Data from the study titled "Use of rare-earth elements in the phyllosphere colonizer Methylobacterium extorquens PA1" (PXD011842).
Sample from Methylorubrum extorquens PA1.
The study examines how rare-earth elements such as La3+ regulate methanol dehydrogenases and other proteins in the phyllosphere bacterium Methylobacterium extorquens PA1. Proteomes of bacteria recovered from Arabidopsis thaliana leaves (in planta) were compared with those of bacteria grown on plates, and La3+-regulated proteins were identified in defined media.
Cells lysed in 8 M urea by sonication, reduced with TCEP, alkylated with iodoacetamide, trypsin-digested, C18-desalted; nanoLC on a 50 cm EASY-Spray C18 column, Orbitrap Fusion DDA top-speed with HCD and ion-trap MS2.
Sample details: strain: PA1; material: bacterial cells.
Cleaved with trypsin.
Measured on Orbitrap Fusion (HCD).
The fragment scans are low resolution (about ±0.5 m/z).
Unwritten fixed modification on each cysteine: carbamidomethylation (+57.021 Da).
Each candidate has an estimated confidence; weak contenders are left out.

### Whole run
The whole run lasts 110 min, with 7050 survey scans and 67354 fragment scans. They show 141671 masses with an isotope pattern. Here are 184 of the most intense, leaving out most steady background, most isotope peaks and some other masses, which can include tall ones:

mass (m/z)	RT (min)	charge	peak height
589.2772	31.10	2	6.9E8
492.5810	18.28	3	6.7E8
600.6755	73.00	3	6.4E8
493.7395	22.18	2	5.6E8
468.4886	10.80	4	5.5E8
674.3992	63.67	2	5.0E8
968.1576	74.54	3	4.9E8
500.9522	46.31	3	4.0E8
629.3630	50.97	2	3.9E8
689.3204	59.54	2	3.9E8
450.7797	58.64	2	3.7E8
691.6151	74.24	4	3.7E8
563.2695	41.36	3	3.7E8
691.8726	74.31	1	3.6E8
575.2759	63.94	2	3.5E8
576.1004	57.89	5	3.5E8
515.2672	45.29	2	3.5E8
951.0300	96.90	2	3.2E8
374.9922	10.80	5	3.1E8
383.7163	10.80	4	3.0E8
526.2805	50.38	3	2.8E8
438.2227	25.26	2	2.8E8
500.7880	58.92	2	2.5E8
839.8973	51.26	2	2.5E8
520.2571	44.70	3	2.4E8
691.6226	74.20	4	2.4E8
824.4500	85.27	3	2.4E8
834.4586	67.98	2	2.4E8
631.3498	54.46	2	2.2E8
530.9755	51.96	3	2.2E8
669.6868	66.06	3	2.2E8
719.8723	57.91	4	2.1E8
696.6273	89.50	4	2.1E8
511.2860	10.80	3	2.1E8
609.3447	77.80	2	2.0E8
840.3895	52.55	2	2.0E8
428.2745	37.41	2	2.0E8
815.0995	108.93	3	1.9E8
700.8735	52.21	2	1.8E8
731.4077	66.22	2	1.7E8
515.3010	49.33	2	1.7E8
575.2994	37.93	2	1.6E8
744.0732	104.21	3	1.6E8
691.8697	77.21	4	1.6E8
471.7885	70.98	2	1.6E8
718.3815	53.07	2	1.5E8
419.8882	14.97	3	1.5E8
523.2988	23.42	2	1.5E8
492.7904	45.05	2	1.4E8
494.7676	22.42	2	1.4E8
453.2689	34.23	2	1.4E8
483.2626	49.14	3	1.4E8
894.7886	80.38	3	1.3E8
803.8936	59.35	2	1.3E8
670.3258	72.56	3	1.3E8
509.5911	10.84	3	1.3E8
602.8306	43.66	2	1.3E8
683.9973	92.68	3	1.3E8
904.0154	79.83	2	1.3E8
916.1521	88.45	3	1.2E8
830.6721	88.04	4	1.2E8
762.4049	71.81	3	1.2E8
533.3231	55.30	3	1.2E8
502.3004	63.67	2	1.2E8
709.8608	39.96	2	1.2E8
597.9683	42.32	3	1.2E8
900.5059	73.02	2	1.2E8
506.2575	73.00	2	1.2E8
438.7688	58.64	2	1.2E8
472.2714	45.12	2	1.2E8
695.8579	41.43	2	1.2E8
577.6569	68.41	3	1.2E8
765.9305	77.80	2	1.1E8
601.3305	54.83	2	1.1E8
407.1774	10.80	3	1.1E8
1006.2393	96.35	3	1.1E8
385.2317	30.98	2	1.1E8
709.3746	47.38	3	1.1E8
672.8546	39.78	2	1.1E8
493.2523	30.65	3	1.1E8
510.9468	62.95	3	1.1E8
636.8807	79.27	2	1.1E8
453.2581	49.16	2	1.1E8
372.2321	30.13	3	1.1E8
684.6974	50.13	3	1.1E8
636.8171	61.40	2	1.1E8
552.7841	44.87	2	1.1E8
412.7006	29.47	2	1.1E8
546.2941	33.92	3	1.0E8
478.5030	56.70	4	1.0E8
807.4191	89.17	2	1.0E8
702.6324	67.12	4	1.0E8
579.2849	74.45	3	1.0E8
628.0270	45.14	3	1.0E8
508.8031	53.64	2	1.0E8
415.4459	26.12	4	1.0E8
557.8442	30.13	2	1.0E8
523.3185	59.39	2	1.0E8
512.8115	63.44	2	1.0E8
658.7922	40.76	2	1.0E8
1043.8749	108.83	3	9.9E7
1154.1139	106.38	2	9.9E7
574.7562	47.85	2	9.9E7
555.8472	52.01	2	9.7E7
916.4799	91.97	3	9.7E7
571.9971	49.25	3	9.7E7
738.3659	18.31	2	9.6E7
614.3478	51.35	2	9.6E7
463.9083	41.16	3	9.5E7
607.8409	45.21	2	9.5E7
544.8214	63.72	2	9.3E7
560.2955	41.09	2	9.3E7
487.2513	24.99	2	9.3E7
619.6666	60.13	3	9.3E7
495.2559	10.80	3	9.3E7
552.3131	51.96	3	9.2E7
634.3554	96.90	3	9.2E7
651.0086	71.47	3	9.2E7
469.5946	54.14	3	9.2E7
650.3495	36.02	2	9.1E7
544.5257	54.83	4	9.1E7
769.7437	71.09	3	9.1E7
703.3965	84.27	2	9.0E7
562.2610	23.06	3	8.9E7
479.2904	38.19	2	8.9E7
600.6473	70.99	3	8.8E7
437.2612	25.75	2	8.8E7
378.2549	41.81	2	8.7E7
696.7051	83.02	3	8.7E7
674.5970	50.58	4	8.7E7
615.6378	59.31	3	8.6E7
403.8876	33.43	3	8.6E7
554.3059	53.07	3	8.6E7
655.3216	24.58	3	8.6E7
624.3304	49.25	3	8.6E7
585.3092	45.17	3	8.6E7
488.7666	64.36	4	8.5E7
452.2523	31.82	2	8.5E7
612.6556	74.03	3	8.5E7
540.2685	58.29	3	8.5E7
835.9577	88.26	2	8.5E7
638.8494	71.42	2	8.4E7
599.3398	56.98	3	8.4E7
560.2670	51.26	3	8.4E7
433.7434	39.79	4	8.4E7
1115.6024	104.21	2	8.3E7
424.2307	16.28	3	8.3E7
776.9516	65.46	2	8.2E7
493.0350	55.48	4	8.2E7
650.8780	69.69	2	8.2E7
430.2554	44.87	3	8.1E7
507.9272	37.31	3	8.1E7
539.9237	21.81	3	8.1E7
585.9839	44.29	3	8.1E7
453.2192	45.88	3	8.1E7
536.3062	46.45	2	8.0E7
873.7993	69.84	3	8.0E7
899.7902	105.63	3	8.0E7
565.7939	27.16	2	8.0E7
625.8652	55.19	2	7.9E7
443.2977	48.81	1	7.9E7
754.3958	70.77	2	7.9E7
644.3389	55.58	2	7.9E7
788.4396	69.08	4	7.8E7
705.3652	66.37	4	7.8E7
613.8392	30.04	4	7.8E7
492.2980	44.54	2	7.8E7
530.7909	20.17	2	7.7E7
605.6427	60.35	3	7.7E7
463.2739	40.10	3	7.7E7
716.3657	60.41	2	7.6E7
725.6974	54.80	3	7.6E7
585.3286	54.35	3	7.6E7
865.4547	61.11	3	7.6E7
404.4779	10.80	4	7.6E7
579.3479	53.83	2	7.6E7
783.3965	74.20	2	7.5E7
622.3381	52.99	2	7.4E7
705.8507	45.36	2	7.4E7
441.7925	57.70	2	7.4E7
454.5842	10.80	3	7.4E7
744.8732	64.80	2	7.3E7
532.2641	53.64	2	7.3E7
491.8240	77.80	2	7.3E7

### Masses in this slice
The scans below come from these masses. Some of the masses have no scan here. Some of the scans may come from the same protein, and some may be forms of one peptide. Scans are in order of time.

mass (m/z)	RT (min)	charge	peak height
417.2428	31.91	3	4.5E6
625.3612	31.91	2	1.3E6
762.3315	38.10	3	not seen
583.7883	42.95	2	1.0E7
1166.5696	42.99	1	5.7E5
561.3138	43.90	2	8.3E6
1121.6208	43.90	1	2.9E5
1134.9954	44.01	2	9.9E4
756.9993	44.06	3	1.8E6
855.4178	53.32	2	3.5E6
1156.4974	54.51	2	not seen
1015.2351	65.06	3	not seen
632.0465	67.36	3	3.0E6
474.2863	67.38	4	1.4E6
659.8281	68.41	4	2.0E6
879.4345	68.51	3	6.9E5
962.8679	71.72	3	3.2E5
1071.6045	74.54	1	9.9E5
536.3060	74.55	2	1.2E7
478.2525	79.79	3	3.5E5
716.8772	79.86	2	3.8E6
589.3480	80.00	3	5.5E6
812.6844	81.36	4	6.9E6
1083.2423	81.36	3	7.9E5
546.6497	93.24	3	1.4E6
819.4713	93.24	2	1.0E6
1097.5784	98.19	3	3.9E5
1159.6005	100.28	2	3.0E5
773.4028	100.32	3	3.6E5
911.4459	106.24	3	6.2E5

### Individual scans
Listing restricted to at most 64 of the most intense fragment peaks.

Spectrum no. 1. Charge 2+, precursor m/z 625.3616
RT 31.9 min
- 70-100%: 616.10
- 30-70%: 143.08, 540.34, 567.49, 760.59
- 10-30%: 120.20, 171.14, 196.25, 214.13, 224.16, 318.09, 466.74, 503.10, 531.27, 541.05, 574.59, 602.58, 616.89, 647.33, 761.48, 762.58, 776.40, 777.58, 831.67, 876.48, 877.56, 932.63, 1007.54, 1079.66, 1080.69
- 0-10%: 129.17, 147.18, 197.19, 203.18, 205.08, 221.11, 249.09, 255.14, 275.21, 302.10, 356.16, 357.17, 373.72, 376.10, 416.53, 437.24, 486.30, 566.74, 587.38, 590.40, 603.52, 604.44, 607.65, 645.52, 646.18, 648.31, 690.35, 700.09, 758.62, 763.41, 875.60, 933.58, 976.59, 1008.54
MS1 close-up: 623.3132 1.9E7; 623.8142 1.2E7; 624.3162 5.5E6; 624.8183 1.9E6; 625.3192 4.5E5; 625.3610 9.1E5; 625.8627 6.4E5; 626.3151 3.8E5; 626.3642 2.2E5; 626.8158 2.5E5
Marked peaks: 147.18 [y1], 275.21 [y2], 376.10 [y3], 574.59 [y5], 760.59 [y7], 831.67 [y8], 416.53 [y8^2], 932.63 [y9], 1079.66 [y10], 540.34 [y10^2], 171.14 [b2], 318.09 [b3], 129.17 [y1-H2O], 143.08 [a2], 616.10 [p-H2O^2], 120.20 [imm. F], 761.48 [y7+i], 933.58 [y9+i], 1080.69 [y10+i]
Peptide: AVFTAGEVVTKK, 0.99
From: Aspartate-semialdehyde dehydrogenase (asd, B7KQK4, Methylorubrum extorquens)

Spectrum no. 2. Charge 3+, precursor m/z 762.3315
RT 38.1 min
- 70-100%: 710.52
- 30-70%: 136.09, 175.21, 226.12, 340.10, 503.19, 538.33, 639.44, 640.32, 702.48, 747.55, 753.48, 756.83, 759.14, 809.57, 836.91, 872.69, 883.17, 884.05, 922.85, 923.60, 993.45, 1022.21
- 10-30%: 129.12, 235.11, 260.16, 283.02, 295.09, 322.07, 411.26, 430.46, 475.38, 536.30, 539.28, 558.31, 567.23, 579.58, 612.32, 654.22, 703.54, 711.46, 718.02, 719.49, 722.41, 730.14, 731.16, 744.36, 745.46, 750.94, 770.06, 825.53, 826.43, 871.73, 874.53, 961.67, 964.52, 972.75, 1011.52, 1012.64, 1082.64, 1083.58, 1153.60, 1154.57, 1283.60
Marked peaks: 175.21 [y1], 538.33 [y4], 639.44 [y5], 825.53 [y7], 1011.52 [y9], 1082.64 [y10], 1153.60 [y11], 759.14 [y14^2], 809.57 [y15^2], 883.17 [y16^2], 964.52 [y17^2], 719.49 [y20^3], 731.16 [b14^2], 874.53 [b17^2], 226.12 [b2-H2O], 340.10 [b4-H2O], 503.19 [b5-H2O], 710.52 [y6 or y13^2], 1012.64 [b19^2 or y19-H2O^2], 136.09 [imm. Y], 539.28 [y4+i], 1083.58 [y10+i]
Peptide: ENGGYM[Oxidation]TPHEAAGEDATYISR, 0.99
From: Aspartate-semialdehyde dehydrogenase (asd, B7KQK4, Methylorubrum extorquens)

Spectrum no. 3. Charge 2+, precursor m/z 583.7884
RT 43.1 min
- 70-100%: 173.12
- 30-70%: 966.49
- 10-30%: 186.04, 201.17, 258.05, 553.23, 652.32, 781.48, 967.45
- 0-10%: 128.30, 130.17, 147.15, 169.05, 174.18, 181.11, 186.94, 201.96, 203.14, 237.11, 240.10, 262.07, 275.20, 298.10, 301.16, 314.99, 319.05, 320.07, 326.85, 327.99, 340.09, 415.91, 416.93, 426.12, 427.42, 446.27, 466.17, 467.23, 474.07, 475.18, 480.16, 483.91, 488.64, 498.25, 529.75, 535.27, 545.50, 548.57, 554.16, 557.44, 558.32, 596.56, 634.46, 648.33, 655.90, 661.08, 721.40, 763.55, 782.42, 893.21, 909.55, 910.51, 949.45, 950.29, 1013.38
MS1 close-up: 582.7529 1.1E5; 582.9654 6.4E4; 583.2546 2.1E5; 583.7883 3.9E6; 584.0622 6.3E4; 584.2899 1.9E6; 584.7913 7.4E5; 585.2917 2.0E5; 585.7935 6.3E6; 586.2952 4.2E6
Marked peaks: 147.15 [y1], 262.07 [y2], 319.05 [y3], 466.17 [y4], 553.23 [y5], 652.32 [y6], 781.48 [y7], 909.55 [y8], 966.49 [y9], 201.17 [b2], 258.05 [b3], 301.16 [y3-H2O], 535.27 [y5-H2O], 949.45 [y9-NH3], 240.10 [b3-H2O], 173.12 [a2], 467.23 [y4+i], 554.16 [y5+i], 782.42 [y7+i], 950.29 [y9-NH3+i], 967.45 [y9+i]
Peptide: SLGQEVSFGDK, 0.99
From: Aspartate-semialdehyde dehydrogenase (asd, B7KQK4, Methylorubrum extorquens)

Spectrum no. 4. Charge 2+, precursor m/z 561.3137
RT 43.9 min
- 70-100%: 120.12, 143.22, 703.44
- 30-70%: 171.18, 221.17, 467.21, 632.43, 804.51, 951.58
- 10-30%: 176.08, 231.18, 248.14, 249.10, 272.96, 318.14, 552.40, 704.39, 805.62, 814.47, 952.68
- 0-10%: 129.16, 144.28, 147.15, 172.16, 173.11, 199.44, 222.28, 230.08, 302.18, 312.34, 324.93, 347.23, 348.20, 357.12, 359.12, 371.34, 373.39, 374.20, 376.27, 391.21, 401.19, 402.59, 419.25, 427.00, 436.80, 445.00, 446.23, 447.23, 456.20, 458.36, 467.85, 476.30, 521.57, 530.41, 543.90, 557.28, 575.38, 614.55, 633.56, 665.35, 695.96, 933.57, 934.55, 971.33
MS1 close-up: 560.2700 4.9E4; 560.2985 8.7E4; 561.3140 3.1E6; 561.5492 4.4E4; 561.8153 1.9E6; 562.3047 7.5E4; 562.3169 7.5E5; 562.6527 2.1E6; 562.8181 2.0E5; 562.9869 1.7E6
Against scan 1, the neutral mass is about 128.10 Da lighter. The peaks in common include scan 1's b2, b3 and y1. Moved by the same mass: scan 1's y3 to 248.14 (y2 here), y5 to 446.23 (y4 here), y7 to 632.43 (y6 here), y8 to 703.44 (y7 here), y9 to 804.51 (y8 here).
Marked peaks: 147.15 [y1], 248.14 [y2], 347.23 [y3], 446.23 [y4], 575.38 [y5], 632.43 [y6], 703.44 [y7], 804.51 [y8], 951.58 [y9], 476.30 [y9^2], 171.18 [b2], 318.14 [b3], 419.25 [b4], 129.16 [y1-H2O], 231.18 [y2-NH3], 557.28 [y5-H2O], 933.57 [y9-H2O], 401.19 [b4-H2O], 143.22 [a2], 391.21 [a4], 552.40 [p-H2O^2], 120.12 [imm. F], 633.56 [y6+i], 704.39 [y7+i], 805.62 [y8+i], 952.68 [y9+i]
Peptide: AVFTAGEVVTK, 0.99
From: Aspartate-semialdehyde dehydrogenase (asd, B7KQK4, Methylorubrum extorquens)

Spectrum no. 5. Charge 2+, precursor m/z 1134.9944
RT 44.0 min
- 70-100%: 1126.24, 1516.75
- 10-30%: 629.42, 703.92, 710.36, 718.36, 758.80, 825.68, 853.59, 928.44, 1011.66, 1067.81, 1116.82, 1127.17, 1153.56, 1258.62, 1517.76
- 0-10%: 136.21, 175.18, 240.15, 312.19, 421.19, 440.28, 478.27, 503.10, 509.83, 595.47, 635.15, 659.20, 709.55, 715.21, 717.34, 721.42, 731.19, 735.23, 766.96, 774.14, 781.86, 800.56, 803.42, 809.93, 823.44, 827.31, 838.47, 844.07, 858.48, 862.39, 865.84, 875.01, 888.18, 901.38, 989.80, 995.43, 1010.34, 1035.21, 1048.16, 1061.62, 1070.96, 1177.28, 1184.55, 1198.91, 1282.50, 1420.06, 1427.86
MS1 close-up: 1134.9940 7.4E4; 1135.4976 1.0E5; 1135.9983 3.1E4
Against scan 2, this peptide measures about 16.00 Da lighter. Shared peaks include that scan's y1, y7, y9, y11 and y14^2. Shifted by that mass, divided by the ion's charge: scan 2's y16^2 to 875.01.
Marked peaks: 175.18 [y1], 710.36 [y6], 825.68 [y7], 1011.66 [y9], 1153.56 [y11], 1282.50 [y12], 1516.75 [y14], 758.80 [y14^2], 875.01 [y16^2], 1258.62 [b12], 503.10 [b5-H2O], 635.15 [b6-NH3], 735.23 [b7-H2O], 1126.24 [p-H2O^2], 136.21 [imm. Y], 1517.76 [y14+i]
Peptide: ENGGYMTPHEAAGEDATYISR, 0.99
From: Aspartate-semialdehyde dehydrogenase (asd, B7KQK4, Methylorubrum extorquens)

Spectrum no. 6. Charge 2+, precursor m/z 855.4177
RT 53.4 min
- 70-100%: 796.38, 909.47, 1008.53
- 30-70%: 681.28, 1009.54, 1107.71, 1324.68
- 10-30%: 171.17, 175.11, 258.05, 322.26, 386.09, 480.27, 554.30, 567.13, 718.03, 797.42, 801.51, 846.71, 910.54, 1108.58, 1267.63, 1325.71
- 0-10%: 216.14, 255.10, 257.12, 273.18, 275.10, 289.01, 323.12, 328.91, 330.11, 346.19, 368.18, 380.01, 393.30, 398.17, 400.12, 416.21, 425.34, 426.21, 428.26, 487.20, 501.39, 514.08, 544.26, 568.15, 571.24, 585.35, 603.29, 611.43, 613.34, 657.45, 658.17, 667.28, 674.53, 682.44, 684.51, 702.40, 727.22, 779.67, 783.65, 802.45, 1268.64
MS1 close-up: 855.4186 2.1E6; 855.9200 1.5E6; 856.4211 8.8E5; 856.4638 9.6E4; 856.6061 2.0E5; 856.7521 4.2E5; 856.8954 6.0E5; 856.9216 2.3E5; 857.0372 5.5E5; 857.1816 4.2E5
Marked peaks: 175.11 [y1], 322.26 [y2], 393.30 [y3], 480.27 [y4], 567.13 [y5], 681.28 [y6], 796.38 [y7], 909.47 [y8], 1008.53 [y9], 1107.71 [y10], 554.30 [y10^2], 1267.63 [y11], 1324.68 [y12], 171.17 [b2], 258.05 [b3], 386.09 [b4], 603.29 [b6], 702.40 [b7], 801.51 [b8], 718.03 [y13-H2O^2], 368.18 [b4-H2O], 425.34 [b5-H2O], 426.21 [b5-NH3], 585.35 [b6-H2O], 846.71 [p-H2O^2], 568.15 [y5+i], 682.44 [y6+i], 797.42 [y7+i], 802.45 [b8+i], 910.54 [y8+i], 1009.54 [y9+i], 1108.58 [y10+i], 1268.64 [y11+i], 1325.71 [y12+i]
Peptide: IGSQGCVVIDNSSAFR, 0.99
From: Aspartate-semialdehyde dehydrogenase (asd, B7KQK4, Methylorubrum extorquens)

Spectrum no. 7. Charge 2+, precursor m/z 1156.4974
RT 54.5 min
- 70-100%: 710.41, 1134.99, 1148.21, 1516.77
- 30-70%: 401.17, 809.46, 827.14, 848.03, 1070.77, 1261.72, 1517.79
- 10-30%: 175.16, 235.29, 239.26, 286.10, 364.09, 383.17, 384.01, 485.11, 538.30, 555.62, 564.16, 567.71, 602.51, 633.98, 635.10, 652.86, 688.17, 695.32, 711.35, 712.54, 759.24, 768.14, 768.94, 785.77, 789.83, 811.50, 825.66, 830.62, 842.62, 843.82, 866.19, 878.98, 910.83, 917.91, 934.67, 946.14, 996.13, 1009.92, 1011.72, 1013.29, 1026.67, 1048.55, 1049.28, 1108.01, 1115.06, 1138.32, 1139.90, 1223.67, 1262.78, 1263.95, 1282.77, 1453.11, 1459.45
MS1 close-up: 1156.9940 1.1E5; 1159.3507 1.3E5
Relative to scan 5, this peptide measures about 43.01 Da heavier. Shared peaks include scan 5's y1, y6, y12 and y14.
Marked peaks: 175.16 [y1], 538.30 [y4], 710.41 [y6], 1282.77 [y12], 1516.77 [y14], 809.46 [y15^2], 1070.77 [y20^2], 401.17 [b4], 564.16 [b5], 695.32 [b6], 383.17 [b4-H2O], 711.35 [y6+i], 1517.79 [y14+i]
Peptide: [Carbamyl]-ENGGYMTPHEAAGEDATYISR, 0.85
From: Aspartate-semialdehyde dehydrogenase (asd, B7KQK4, Methylorubrum extorquens)

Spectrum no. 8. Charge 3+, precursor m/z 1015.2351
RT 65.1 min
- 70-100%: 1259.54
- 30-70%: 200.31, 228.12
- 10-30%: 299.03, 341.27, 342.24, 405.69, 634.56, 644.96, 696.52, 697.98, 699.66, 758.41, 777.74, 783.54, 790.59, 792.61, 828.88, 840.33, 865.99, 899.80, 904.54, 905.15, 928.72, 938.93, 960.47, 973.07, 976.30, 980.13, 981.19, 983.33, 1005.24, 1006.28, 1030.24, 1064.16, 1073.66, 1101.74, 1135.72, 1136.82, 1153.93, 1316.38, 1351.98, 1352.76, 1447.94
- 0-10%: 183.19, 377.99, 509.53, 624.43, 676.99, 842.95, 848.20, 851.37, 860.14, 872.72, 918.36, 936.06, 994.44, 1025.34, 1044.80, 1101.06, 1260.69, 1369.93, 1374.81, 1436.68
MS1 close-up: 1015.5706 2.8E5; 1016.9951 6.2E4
Marked peaks: 1135.72 [y10], 1447.94 [y13], 1030.24 [y19^2], 1073.66 [y20^2], 1153.93 [y21^2], 1259.54 [y23^2], 1316.38 [y24^2], 1351.98 [y25^2], 228.12 [b2], 341.27 [b3], 200.31 [a2], 1136.82 [y10+i]
Peptide: NIIANPNCSTAQLVVALKPLHEAATIKR as its M+1 isotope, 0.80
From: Aspartate-semialdehyde dehydrogenase (asd, B7KQK4, Methylorubrum extorquens), if the peptide is right

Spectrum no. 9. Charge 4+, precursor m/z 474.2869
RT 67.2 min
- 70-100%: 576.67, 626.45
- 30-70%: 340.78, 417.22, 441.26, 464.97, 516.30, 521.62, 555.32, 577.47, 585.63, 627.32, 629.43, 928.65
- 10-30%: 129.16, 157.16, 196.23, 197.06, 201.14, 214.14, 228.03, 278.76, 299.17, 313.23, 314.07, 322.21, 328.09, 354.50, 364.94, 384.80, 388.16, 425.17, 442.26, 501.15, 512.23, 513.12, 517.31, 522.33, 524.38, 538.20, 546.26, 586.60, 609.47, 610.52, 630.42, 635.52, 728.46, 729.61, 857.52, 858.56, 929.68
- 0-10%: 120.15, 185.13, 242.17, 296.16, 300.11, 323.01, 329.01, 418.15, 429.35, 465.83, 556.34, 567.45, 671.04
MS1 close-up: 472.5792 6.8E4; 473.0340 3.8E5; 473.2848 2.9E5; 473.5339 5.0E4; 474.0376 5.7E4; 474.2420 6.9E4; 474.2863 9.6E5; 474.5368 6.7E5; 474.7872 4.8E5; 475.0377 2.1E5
Marked peaks: 417.22 [y3], 516.30 [y4], 629.43 [y5], 728.46 [y6], 364.94 [y6^2], 857.52 [y7], 429.35 [y7^2], 928.65 [y8], 464.97 [y8^2], 521.62 [y9^2], 585.63 [y10^2], 328.09 [b4], 441.26 [b5], 555.32 [b6], 626.45 [b7], 129.16 [b3^2 or y1-H2O], 418.15 [y3+i], 517.31 [y4+i], 556.34 [b6+i], 627.32 [b7+i], 630.42 [y5+i], 729.61 [y6+i], 858.56 [y7+i], 929.68 [y8+i]
Peptide: KGAALNAVQIAEVLVNRK, 0.99
From: Aspartate-semialdehyde dehydrogenase (asd, B7KQK4, Methylorubrum extorquens)

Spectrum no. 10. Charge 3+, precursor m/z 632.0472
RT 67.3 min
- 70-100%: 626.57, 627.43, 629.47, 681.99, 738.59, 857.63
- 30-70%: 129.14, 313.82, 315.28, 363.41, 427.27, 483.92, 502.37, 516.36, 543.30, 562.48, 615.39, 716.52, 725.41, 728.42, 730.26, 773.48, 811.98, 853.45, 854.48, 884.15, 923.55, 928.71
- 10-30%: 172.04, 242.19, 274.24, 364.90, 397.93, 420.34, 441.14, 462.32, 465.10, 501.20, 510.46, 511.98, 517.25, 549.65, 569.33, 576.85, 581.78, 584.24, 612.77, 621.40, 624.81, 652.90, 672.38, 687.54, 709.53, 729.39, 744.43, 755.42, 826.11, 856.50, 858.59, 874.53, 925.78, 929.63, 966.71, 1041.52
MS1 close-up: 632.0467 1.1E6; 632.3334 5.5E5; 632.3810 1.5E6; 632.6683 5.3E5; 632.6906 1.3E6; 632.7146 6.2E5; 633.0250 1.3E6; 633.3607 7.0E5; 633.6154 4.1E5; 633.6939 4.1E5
The same neutral mass as scan 9, at another charge and at about the same time. Recurring here: that scan's b5, y4, y5, y6, y6^2, y7, y8 and y8^2.
Marked peaks: 516.36 [y4], 629.47 [y5], 315.28 [y5^2], 728.42 [y6], 364.90 [y6^2], 857.63 [y7], 928.71 [y8], 465.10 [y8^2], 1041.52 [y9], 441.14 [b5], 313.82 [b7^2], 725.41 [b8], 363.41 [b8^2], 853.45 [b9], 427.27 [b9^2], 966.71 [b10], 483.92 [b10^2], 584.24 [b12^2], 510.46 [b11-H2O^2], 129.14 [b3^2 or y1-H2O], 874.53 [b17^2 or y17-H2O^2], 517.25 [y4+i], 729.39 [y6+i], 858.59 [y7+i], 929.63 [y8+i]
Peptide: KGAALNAVQIAEVLVNRK, 0.99
From: Aspartate-semialdehyde dehydrogenase (asd, B7KQK4, Methylorubrum extorquens)

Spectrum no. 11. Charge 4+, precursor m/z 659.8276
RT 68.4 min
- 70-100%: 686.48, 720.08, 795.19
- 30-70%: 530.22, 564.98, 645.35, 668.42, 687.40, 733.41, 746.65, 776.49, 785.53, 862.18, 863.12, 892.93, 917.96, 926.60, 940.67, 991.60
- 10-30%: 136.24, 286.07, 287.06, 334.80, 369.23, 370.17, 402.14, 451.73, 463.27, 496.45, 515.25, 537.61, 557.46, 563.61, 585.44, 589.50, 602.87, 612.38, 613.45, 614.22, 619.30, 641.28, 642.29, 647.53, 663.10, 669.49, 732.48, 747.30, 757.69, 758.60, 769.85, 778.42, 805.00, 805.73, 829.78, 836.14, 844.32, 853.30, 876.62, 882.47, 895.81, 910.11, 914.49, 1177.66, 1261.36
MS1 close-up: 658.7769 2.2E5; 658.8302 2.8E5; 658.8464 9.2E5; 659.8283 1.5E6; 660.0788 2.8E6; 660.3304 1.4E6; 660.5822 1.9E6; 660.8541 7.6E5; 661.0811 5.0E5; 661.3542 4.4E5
Marked peaks: 645.35 [y5], 732.48 [y6], 991.60 [y8], 1177.66 [y9], 589.50 [y9^2], 663.10 [y10^2], 720.08 [y11^2], 776.49 [y12^2], 805.00 [y13^2], 862.18 [y14^2], 926.60 [y15^2], 585.44 [b5], 686.48 [b6], 785.53 [b7], 914.49 [b8], 668.42 [b6-H2O], 669.49 [b6-H2O+i], 687.40 [b6+i]
Peptide: IREDATVENGLNFWCVSDNLRK, 0.99
From: Aspartate-semialdehyde dehydrogenase (asd, B7KQK4, Methylorubrum extorquens)

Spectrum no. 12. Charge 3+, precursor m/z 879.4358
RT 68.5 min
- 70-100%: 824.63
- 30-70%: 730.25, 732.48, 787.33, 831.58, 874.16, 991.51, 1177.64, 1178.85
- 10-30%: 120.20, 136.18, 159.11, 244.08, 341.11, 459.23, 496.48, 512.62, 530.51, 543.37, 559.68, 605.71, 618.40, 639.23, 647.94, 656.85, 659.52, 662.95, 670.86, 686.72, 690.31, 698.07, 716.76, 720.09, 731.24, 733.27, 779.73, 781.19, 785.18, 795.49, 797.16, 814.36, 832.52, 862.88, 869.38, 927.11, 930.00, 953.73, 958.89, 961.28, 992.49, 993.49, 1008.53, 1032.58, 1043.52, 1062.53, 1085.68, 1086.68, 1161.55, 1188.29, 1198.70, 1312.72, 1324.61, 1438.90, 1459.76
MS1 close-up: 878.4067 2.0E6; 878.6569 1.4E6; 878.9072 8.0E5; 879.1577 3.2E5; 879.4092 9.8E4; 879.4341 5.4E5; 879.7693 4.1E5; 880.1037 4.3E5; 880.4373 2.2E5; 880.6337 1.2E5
Same neutral mass as scan 11, in a different charge state and at about the same time. The peaks in common include scan 11's y6, y8, y9, y10^2 and y11^2.
Marked peaks: 530.51 [y4], 732.48 [y6], 831.58 [y7], 991.51 [y8], 496.48 [y8^2], 1177.64 [y9], 1324.61 [y10], 662.95 [y10^2], 1438.90 [y11], 720.09 [y11^2], 1085.68 [b10], 543.37 [b10^2], 1198.70 [b11], 1312.72 [b12], 656.85 [b12^2], 1459.76 [b13], 730.25 [b13^2], 647.94 [b12-H2O^2], 120.20 [imm. F], 159.11 [imm. W], 832.52 [y7+i], 992.49 [y8+i], 1086.68 [b10+i]
Peptide: IREDATVENGLNFWCVSDNLRK, 0.90
From: Aspartate-semialdehyde dehydrogenase (asd, B7KQK4, Methylorubrum extorquens)

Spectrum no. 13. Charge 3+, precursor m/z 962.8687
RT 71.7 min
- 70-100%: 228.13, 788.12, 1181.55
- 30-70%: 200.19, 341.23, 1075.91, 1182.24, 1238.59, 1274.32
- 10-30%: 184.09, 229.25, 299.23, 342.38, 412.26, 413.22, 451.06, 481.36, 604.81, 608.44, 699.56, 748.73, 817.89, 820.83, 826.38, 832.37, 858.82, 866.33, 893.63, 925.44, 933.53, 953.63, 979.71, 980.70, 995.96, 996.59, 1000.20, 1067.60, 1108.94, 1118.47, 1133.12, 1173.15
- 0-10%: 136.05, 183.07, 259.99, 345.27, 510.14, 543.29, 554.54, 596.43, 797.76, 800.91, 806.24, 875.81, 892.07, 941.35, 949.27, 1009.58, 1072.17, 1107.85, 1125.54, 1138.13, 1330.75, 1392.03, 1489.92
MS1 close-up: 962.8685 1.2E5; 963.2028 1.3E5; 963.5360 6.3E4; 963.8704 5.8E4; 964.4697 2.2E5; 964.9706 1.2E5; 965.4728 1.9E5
Marked peaks: 259.99 [y2], 979.71 [y9], 1107.85 [y10], 554.54 [y10^2], 1489.92 [y14], 866.33 [y16^2], 995.96 [y19^2], 1075.91 [y20^2], 1133.12 [y21^2], 1181.55 [y22^2], 788.12 [y22^3], 1238.59 [y23^2], 228.13 [b2], 341.23 [b3], 412.26 [b4], 699.56 [b13^2], 200.19 [a2]
Peptide: NIIANPNCSTAQLVVALKPLHEAATIK, 0.90
From: Aspartate-semialdehyde dehydrogenase (asd, B7KQK4, Methylorubrum extorquens)

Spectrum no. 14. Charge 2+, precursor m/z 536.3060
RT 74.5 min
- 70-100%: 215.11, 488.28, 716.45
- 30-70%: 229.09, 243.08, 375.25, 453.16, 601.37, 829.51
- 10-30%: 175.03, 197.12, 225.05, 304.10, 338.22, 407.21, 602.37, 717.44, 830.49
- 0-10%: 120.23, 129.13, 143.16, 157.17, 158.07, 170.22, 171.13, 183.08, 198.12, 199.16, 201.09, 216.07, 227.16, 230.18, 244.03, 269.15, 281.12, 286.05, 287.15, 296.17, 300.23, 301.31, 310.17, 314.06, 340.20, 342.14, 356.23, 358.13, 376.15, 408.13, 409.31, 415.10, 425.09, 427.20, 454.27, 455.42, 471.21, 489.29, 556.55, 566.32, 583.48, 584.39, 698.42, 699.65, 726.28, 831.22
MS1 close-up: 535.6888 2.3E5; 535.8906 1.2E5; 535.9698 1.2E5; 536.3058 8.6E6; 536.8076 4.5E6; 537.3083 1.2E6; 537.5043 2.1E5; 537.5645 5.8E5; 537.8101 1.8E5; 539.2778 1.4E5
Marked peaks: 175.03 [y1], 304.10 [y2], 375.25 [y3], 488.28 [y4], 601.37 [y5], 301.31 [y5^2], 716.45 [y6], 829.51 [y7], 243.08 [b2], 356.23 [b3], 471.21 [b4], 287.15 [y2-NH3], 358.13 [y3-NH3], 698.42 [y6-H2O], 225.05 [b2-H2O], 338.22 [b3-H2O], 453.16 [b4-H2O], 566.32 [b5-H2O], 215.11 [a2], 376.15 [y3+i], 489.29 [y4+i], 602.37 [y5+i], 717.44 [y6+i], 830.49 [y7+i]
Peptide: EILDILAER, 0.99
From: Aspartate-semialdehyde dehydrogenase (asd, B7KQK4, Methylorubrum extorquens)

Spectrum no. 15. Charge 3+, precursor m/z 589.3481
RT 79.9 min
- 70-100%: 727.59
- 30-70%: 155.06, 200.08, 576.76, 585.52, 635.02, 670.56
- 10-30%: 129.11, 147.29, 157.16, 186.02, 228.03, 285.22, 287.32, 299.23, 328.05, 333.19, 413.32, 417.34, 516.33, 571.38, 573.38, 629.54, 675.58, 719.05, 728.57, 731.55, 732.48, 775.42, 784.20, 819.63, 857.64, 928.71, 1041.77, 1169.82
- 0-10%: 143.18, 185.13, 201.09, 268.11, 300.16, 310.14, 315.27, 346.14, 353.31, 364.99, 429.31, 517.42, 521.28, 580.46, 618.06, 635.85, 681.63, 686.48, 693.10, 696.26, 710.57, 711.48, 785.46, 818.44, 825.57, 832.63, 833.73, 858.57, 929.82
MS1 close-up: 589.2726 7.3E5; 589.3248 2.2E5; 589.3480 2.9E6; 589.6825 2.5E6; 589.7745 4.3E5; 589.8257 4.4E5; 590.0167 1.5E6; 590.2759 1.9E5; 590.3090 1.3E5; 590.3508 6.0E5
Compared with scan 9, this peptide measures about 128.10 Da lighter. The peaks in common include that scan's y4, y5, y6, y6^2, y7, y7^2, y8 and y10^2. Moved by the same mass: that scan's b4 to 200.08 (b3 here).
Marked peaks: 147.29 [y1], 417.34 [y3], 516.33 [y4], 629.54 [y5], 315.27 [y5^2], 728.57 [y6], 364.99 [y6^2], 857.64 [y7], 429.31 [y7^2], 928.71 [y8], 1041.77 [y9], 1169.82 [y10], 585.52 [y10^2], 635.02 [y11^2], 670.56 [y12^2], 727.59 [y13^2], 784.20 [y14^2], 819.63 [y15^2], 129.11 [b2], 200.08 [b3], 157.16 [b4^2], 299.23 [b7^2], 675.58 [b14^2], 710.57 [y6-H2O], 580.46 [b7-NH3], 285.22 [y2-H2O or a4], 858.57 [y7+i], 929.82 [y8+i]
Peptide: GAALNAVQIAEVLVNRK, 0.99
From: Aspartate-semialdehyde dehydrogenase (asd, B7KQK4, Methylorubrum extorquens)

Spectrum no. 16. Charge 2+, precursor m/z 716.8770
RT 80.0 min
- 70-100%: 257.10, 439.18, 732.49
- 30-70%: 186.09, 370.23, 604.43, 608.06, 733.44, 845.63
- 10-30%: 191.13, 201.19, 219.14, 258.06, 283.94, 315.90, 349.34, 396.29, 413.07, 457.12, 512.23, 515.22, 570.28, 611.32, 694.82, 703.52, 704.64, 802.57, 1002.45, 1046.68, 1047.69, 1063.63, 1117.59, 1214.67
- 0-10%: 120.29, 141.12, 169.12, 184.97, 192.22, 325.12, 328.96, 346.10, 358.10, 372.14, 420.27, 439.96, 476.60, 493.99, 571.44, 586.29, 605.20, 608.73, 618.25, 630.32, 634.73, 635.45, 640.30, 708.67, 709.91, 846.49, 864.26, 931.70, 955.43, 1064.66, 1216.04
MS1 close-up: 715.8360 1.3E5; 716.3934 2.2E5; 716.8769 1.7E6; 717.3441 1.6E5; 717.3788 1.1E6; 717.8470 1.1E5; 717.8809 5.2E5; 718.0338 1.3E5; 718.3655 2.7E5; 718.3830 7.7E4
Marked peaks: 349.34 [y3], 420.27 [y4], 604.43 [y6], 703.52 [y7], 802.57 [y8], 931.70 [y9], 1046.68 [y10], 1117.59 [y11], 1214.67 [y12], 608.06 [y12^2], 219.14 [b2], 586.29 [y6-H2O], 201.19 [b2-H2O], 191.13 [a2], 704.64 [y7+i]
Peptide: AFPADEVVALASSR, 0.99
From: Aspartate-semialdehyde dehydrogenase (asd, B7KQK4, Methylorubrum extorquens)

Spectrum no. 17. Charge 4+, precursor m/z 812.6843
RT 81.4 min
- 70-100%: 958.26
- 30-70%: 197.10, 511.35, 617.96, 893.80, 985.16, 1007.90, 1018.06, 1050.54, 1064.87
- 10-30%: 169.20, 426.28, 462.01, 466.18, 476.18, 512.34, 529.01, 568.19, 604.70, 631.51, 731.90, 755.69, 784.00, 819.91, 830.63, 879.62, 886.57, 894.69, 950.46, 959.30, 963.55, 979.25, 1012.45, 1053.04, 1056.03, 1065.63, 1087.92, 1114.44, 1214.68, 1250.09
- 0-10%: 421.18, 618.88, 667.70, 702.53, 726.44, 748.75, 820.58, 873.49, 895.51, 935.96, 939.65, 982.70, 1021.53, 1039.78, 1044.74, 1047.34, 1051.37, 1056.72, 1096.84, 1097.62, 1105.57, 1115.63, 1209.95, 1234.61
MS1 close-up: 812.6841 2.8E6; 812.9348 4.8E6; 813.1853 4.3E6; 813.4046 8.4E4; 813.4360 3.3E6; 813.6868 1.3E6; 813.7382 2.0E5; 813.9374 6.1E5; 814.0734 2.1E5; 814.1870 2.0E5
Marked peaks: 631.51 [y5], 830.63 [y7], 1056.72 [y9], 529.01 [y9^2], 819.91 [y14^2], 893.80 [y15^2], 958.26 [y16^2], 1007.90 [y17^2], 1064.87 [y18^2], 1114.44 [y19^2], 1250.09 [y22^2], 935.96 [y25^3], 985.16 [y26^3], 1018.06 [y27^3], 1050.54 [y28^3], 197.10 [b2], 950.46 [b9], 1021.53 [b10], 511.35 [b10^2], 1234.61 [b12], 617.96 [b12^2], 731.90 [b14^2], 1053.04 [b19^2], 1096.84 [b20^2], 1209.95 [b22^2], 169.20 [a2], 702.53 [y6 or b19^3]
Peptide: VPVFIGHAEAVNVEFERPISPEQATEILR, 0.99
From: Aspartate-semialdehyde dehydrogenase (asd, B7KQK4, Methylorubrum extorquens)

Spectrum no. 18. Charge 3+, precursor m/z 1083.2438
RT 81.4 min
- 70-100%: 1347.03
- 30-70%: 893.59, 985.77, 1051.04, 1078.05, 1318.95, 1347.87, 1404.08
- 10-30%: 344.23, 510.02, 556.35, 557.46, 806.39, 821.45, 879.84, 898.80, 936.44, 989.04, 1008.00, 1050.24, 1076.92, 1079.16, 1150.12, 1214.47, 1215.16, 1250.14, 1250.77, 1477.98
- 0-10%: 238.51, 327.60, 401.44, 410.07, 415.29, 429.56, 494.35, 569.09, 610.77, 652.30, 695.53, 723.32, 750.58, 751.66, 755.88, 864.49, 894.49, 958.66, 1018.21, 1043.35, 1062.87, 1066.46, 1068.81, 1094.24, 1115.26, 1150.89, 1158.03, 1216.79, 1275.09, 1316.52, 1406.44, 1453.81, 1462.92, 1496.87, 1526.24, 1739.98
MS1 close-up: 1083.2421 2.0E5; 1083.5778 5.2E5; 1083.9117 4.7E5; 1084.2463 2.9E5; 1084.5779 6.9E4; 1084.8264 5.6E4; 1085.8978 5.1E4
The same neutral mass as scan 17, in a different charge state and at about the same time. Shared peaks include that scan's y15^2, y17^2, y22^2, y27^3 and y28^3.
Marked peaks: 401.44 [y3], 893.59 [y15^2], 1008.00 [y17^2], 1214.47 [y21^2], 1250.14 [y22^2], 1347.03 [y24^2], 1526.24 [y27^2], 1018.21 [y27^3], 1050.24 [y28^3], 556.35 [b5], 750.58 [b7], 821.45 [b8], 1462.92 [b14], 1216.79 [b12-H2O], 415.29 [a4]
Peptide: VPVFIGHAEAVNVEFERPISPEQATEILR, 0.90
From: Aspartate-semialdehyde dehydrogenase (asd, B7KQK4, Methylorubrum extorquens)

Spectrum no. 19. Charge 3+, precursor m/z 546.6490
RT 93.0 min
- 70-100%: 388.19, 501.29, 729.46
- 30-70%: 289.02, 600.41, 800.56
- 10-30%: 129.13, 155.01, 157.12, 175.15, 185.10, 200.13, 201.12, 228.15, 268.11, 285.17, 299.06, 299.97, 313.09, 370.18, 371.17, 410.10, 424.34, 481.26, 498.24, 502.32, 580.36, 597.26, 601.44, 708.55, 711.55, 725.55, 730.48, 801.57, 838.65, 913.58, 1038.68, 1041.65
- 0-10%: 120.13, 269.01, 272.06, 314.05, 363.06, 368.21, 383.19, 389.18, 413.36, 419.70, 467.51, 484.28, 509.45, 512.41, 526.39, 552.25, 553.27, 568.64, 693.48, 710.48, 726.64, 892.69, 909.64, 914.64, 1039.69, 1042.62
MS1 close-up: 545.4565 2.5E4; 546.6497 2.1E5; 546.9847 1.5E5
Against scan 15, this peptide measures about 128.10 Da lighter. Recurring here: scan 15's b2 and b3. Shifted by that mass: that scan's y3 to 289.02 (y2 here), y4 to 388.19 (y3 here), y5 to 501.29 (y4 here), y6 to 600.41 (y5 here), y7 to 729.46 (y6 here).
Marked peaks: 175.15 [y1], 289.02 [y2], 388.19 [y3], 501.29 [y4], 600.41 [y5], 729.46 [y6], 800.56 [y7], 913.58 [y8], 1041.65 [y9], 129.13 [b2], 200.13 [b3], 313.09 [b4], 498.24 [b6], 597.26 [b7], 725.55 [b8], 419.70 [b9^2], 909.64 [b10], 1038.68 [b11], 484.28 [y4-NH3], 512.41 [y9-H2O^2], 481.26 [b6-NH3], 580.36 [b7-NH3], 285.17 [a4], 157.12 [y1-H2O or b4^2], 389.18 [y3+i], 502.32 [y4+i], 601.44 [y5+i], 726.64 [b8+i], 730.48 [y6+i], 801.57 [y7+i], 914.64 [y8+i], 1039.69 [b11+i], 1042.62 [y9+i]
Peptide: GAALNAVQIAEVLVNR, 0.99
From: Aspartate-semialdehyde dehydrogenase (asd, B7KQK4, Methylorubrum extorquens)

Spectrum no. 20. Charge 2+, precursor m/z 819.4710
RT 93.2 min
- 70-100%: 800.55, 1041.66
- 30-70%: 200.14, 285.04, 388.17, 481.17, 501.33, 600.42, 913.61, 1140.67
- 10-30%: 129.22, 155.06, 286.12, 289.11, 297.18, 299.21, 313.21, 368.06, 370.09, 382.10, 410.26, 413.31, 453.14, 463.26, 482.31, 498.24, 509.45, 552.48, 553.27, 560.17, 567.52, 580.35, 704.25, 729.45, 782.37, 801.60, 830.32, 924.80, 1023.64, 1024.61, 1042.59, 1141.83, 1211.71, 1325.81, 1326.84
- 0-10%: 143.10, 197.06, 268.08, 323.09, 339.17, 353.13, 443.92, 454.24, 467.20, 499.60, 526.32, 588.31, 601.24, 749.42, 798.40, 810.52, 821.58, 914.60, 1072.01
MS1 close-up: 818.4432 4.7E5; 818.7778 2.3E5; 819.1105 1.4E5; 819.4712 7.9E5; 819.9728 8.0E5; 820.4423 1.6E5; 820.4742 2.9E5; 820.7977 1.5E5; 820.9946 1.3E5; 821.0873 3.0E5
Same neutral mass as scan 19, at another charge and at about the same time. Shared peaks include scan 19's y2, y3, y4, y5, y6, y7, y8 and y9.
Marked peaks: 289.11 [y2], 388.17 [y3], 501.33 [y4], 600.42 [y5], 729.45 [y6], 800.55 [y7], 913.61 [y8], 1041.66 [y9], 1140.67 [y10], 1211.71 [y11], 1325.81 [y12], 129.22 [b2], 200.14 [b3], 313.21 [b4], 498.24 [b6], 1023.64 [y9-H2O], 1024.61 [y9-NH3], 410.26 [b5-NH3], 580.35 [b7-NH3], 821.58 [b9-NH3], 601.24 [y5+i], 801.60 [y7+i], 914.60 [y8+i], 1042.59 [y9+i], 1141.83 [y10+i], 1326.84 [y12+i]
Peptide: GAALNAVQIAEVLVNR, 0.99
From: Aspartate-semialdehyde dehydrogenase (asd, B7KQK4, Methylorubrum extorquens)

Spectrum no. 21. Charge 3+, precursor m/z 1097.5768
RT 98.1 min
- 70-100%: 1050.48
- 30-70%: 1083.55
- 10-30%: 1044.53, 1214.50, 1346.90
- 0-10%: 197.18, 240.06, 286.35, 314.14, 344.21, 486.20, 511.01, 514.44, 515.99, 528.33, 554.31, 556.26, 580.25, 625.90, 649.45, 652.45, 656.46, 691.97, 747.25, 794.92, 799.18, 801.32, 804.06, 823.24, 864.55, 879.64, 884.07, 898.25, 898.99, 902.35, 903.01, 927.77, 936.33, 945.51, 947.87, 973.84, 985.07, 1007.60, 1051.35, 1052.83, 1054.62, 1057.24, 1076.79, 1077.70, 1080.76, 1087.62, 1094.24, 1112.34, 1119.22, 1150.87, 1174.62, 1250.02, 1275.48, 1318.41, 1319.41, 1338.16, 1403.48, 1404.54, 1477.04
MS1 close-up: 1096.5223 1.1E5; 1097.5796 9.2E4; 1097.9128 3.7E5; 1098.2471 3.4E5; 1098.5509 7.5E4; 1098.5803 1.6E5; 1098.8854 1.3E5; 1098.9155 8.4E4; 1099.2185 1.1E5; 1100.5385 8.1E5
Marked peaks: 1007.60 [y17^2], 1214.50 [y21^2], 1318.41 [y23^2], 1346.90 [y24^2], 1403.48 [y25^2], 1477.04 [y26^2], 985.07 [y26^3], 1050.48 [y28^3], 240.06 [b2], 486.20 [b4], 656.46 [b6], 864.55 [b8], 1044.53 [y28-H2O^3]
Peptide: [Carbamyl]-VPVFIGHAEAVNVEFERPISPEQATEILR, 0.30
From: Aspartate-semialdehyde dehydrogenase (asd, B7KQK4, Methylorubrum extorquens), if the peptide is right

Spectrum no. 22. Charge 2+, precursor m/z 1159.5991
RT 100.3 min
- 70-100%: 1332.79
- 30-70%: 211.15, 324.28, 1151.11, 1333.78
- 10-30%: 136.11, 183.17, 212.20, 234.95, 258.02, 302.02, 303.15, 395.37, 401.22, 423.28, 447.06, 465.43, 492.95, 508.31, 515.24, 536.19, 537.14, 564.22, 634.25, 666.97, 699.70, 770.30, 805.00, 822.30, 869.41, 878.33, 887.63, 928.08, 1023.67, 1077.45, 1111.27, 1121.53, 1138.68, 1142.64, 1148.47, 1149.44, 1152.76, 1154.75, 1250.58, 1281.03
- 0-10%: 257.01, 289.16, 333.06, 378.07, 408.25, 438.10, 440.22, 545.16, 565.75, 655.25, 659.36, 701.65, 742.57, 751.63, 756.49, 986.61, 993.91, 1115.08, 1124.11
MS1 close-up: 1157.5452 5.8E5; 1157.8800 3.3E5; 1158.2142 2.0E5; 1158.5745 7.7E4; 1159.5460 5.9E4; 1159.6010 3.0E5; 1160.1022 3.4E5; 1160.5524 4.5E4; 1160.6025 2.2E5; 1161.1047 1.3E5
Marked peaks: 438.10 [y4], 822.30 [y8], 1332.79 [y13], 666.97 [y13^2], 878.33 [y17^2], 465.43 [b4], 564.22 [b5], 887.63 [b8], 986.61 [b9], 756.49 [b7-H2O], 536.19 [a5], 869.41 [b8-H2O or y17-H2O^2], 1333.78 [y13+i]
Peptide: YDADVPLIVPEVNADAVVGFSK, 0.90
From: Aspartate-semialdehyde dehydrogenase (asd, B7KQK4, Methylorubrum extorquens)

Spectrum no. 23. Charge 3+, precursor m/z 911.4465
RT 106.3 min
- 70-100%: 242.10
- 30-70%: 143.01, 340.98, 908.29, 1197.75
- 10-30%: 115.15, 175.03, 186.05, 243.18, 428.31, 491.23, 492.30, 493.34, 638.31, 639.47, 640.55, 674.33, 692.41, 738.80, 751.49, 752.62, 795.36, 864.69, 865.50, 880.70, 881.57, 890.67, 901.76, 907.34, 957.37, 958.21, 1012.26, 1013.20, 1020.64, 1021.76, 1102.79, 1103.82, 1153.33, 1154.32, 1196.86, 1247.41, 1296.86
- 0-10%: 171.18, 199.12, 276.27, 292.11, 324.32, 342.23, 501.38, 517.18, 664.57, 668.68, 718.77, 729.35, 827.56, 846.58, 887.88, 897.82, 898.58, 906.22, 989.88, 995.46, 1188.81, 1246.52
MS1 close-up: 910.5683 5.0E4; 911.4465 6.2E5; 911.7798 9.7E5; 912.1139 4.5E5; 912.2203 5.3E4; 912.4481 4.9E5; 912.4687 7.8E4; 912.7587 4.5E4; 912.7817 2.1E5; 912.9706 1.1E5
Marked peaks: 175.03 [y1], 276.27 [y2], 491.23 [y4], 638.31 [y5], 751.49 [y6], 995.46 [y8], 1197.75 [y10], 957.37 [y18^2], 1102.79 [y20^2], 1153.33 [y21^2], 1196.86 [y22^2], 1246.52 [y23^2], 143.01 [b1], 242.10 [b2], 340.98 [b3], 428.31 [b4], 692.41 [b6], 907.34 [b8], 674.33 [b6-H2O], 115.15 [a1], 639.47 [y5+i]
Peptide: [Carbamyl]-VVVSTYQSVSGAGKEAMDELFSQTR, 0.90
From: Aspartate-semialdehyde dehydrogenase (asd, B7KQK4, Methylorubrum extorquens)

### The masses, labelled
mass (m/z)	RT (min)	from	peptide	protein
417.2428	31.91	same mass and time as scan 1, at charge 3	AVFTAGEVVTKK	asd
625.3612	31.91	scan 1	AVFTAGEVVTKK	asd
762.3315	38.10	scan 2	ENGGYM[Oxidation]TPHEAAGEDATYISR	asd
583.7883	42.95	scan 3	SLGQEVSFGDK	asd
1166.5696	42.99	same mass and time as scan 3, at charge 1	SLGQEVSFGDK	asd
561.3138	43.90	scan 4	AVFTAGEVVTK	asd
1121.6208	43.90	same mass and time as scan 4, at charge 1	AVFTAGEVVTK	asd
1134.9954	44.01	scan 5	ENGGYMTPHEAAGEDATYISR	asd
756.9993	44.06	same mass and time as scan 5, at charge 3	ENGGYMTPHEAAGEDATYISR	asd
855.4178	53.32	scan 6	IGSQGCVVIDNSSAFR	asd
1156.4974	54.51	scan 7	[Carbamyl]-ENGGYMTPHEAAGEDATYISR	asd
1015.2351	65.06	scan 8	NIIANPNCSTAQLVVALKPLHEAATIKR as its M+1 isotope (uncertain)	asd, if the peptide is right
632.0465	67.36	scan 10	KGAALNAVQIAEVLVNRK	asd
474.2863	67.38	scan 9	KGAALNAVQIAEVLVNRK	asd
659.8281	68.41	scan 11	IREDATVENGLNFWCVSDNLRK	asd
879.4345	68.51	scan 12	IREDATVENGLNFWCVSDNLRK	asd
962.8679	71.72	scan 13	NIIANPNCSTAQLVVALKPLHEAATIK	asd
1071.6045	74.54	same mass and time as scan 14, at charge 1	EILDILAER	asd
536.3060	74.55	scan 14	EILDILAER	asd
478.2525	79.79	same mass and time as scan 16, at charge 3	AFPADEVVALASSR	asd
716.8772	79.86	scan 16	AFPADEVVALASSR	asd
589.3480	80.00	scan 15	GAALNAVQIAEVLVNRK	asd
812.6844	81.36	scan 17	VPVFIGHAEAVNVEFERPISPEQATEILR	asd
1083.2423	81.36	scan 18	VPVFIGHAEAVNVEFERPISPEQATEILR	asd
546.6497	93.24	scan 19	GAALNAVQIAEVLVNR	asd
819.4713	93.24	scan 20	GAALNAVQIAEVLVNR	asd
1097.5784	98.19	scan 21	[Carbamyl]-VPVFIGHAEAVNVEFERPISPEQATEILR (only a guess)	asd, if the peptide is right
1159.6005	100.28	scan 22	YDADVPLIVPEVNADAVVGFSK	asd
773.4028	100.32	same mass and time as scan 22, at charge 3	YDADVPLIVPEVNADAVVGFSK	asd
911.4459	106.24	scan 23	[Carbamyl]-VVVSTYQSVSGAGKEAMDELFSQTR	asd

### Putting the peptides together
- Scans 1, 2, 3, 4, 5, 6, 7, 9, 10, 11, 12, 13, 14, 15, 16, 17, 18, 19, 20, 22 and 23: 15 peptides of Aspartate-semialdehyde dehydrogenase (asd, B7KQK4, Methylorubrum extorquens). These scans cover residues 17-50, 84-121, 123-149, 151-187, 236-264 and 276-335 of its 344 residues. Scans 8 and 21 may belong here too.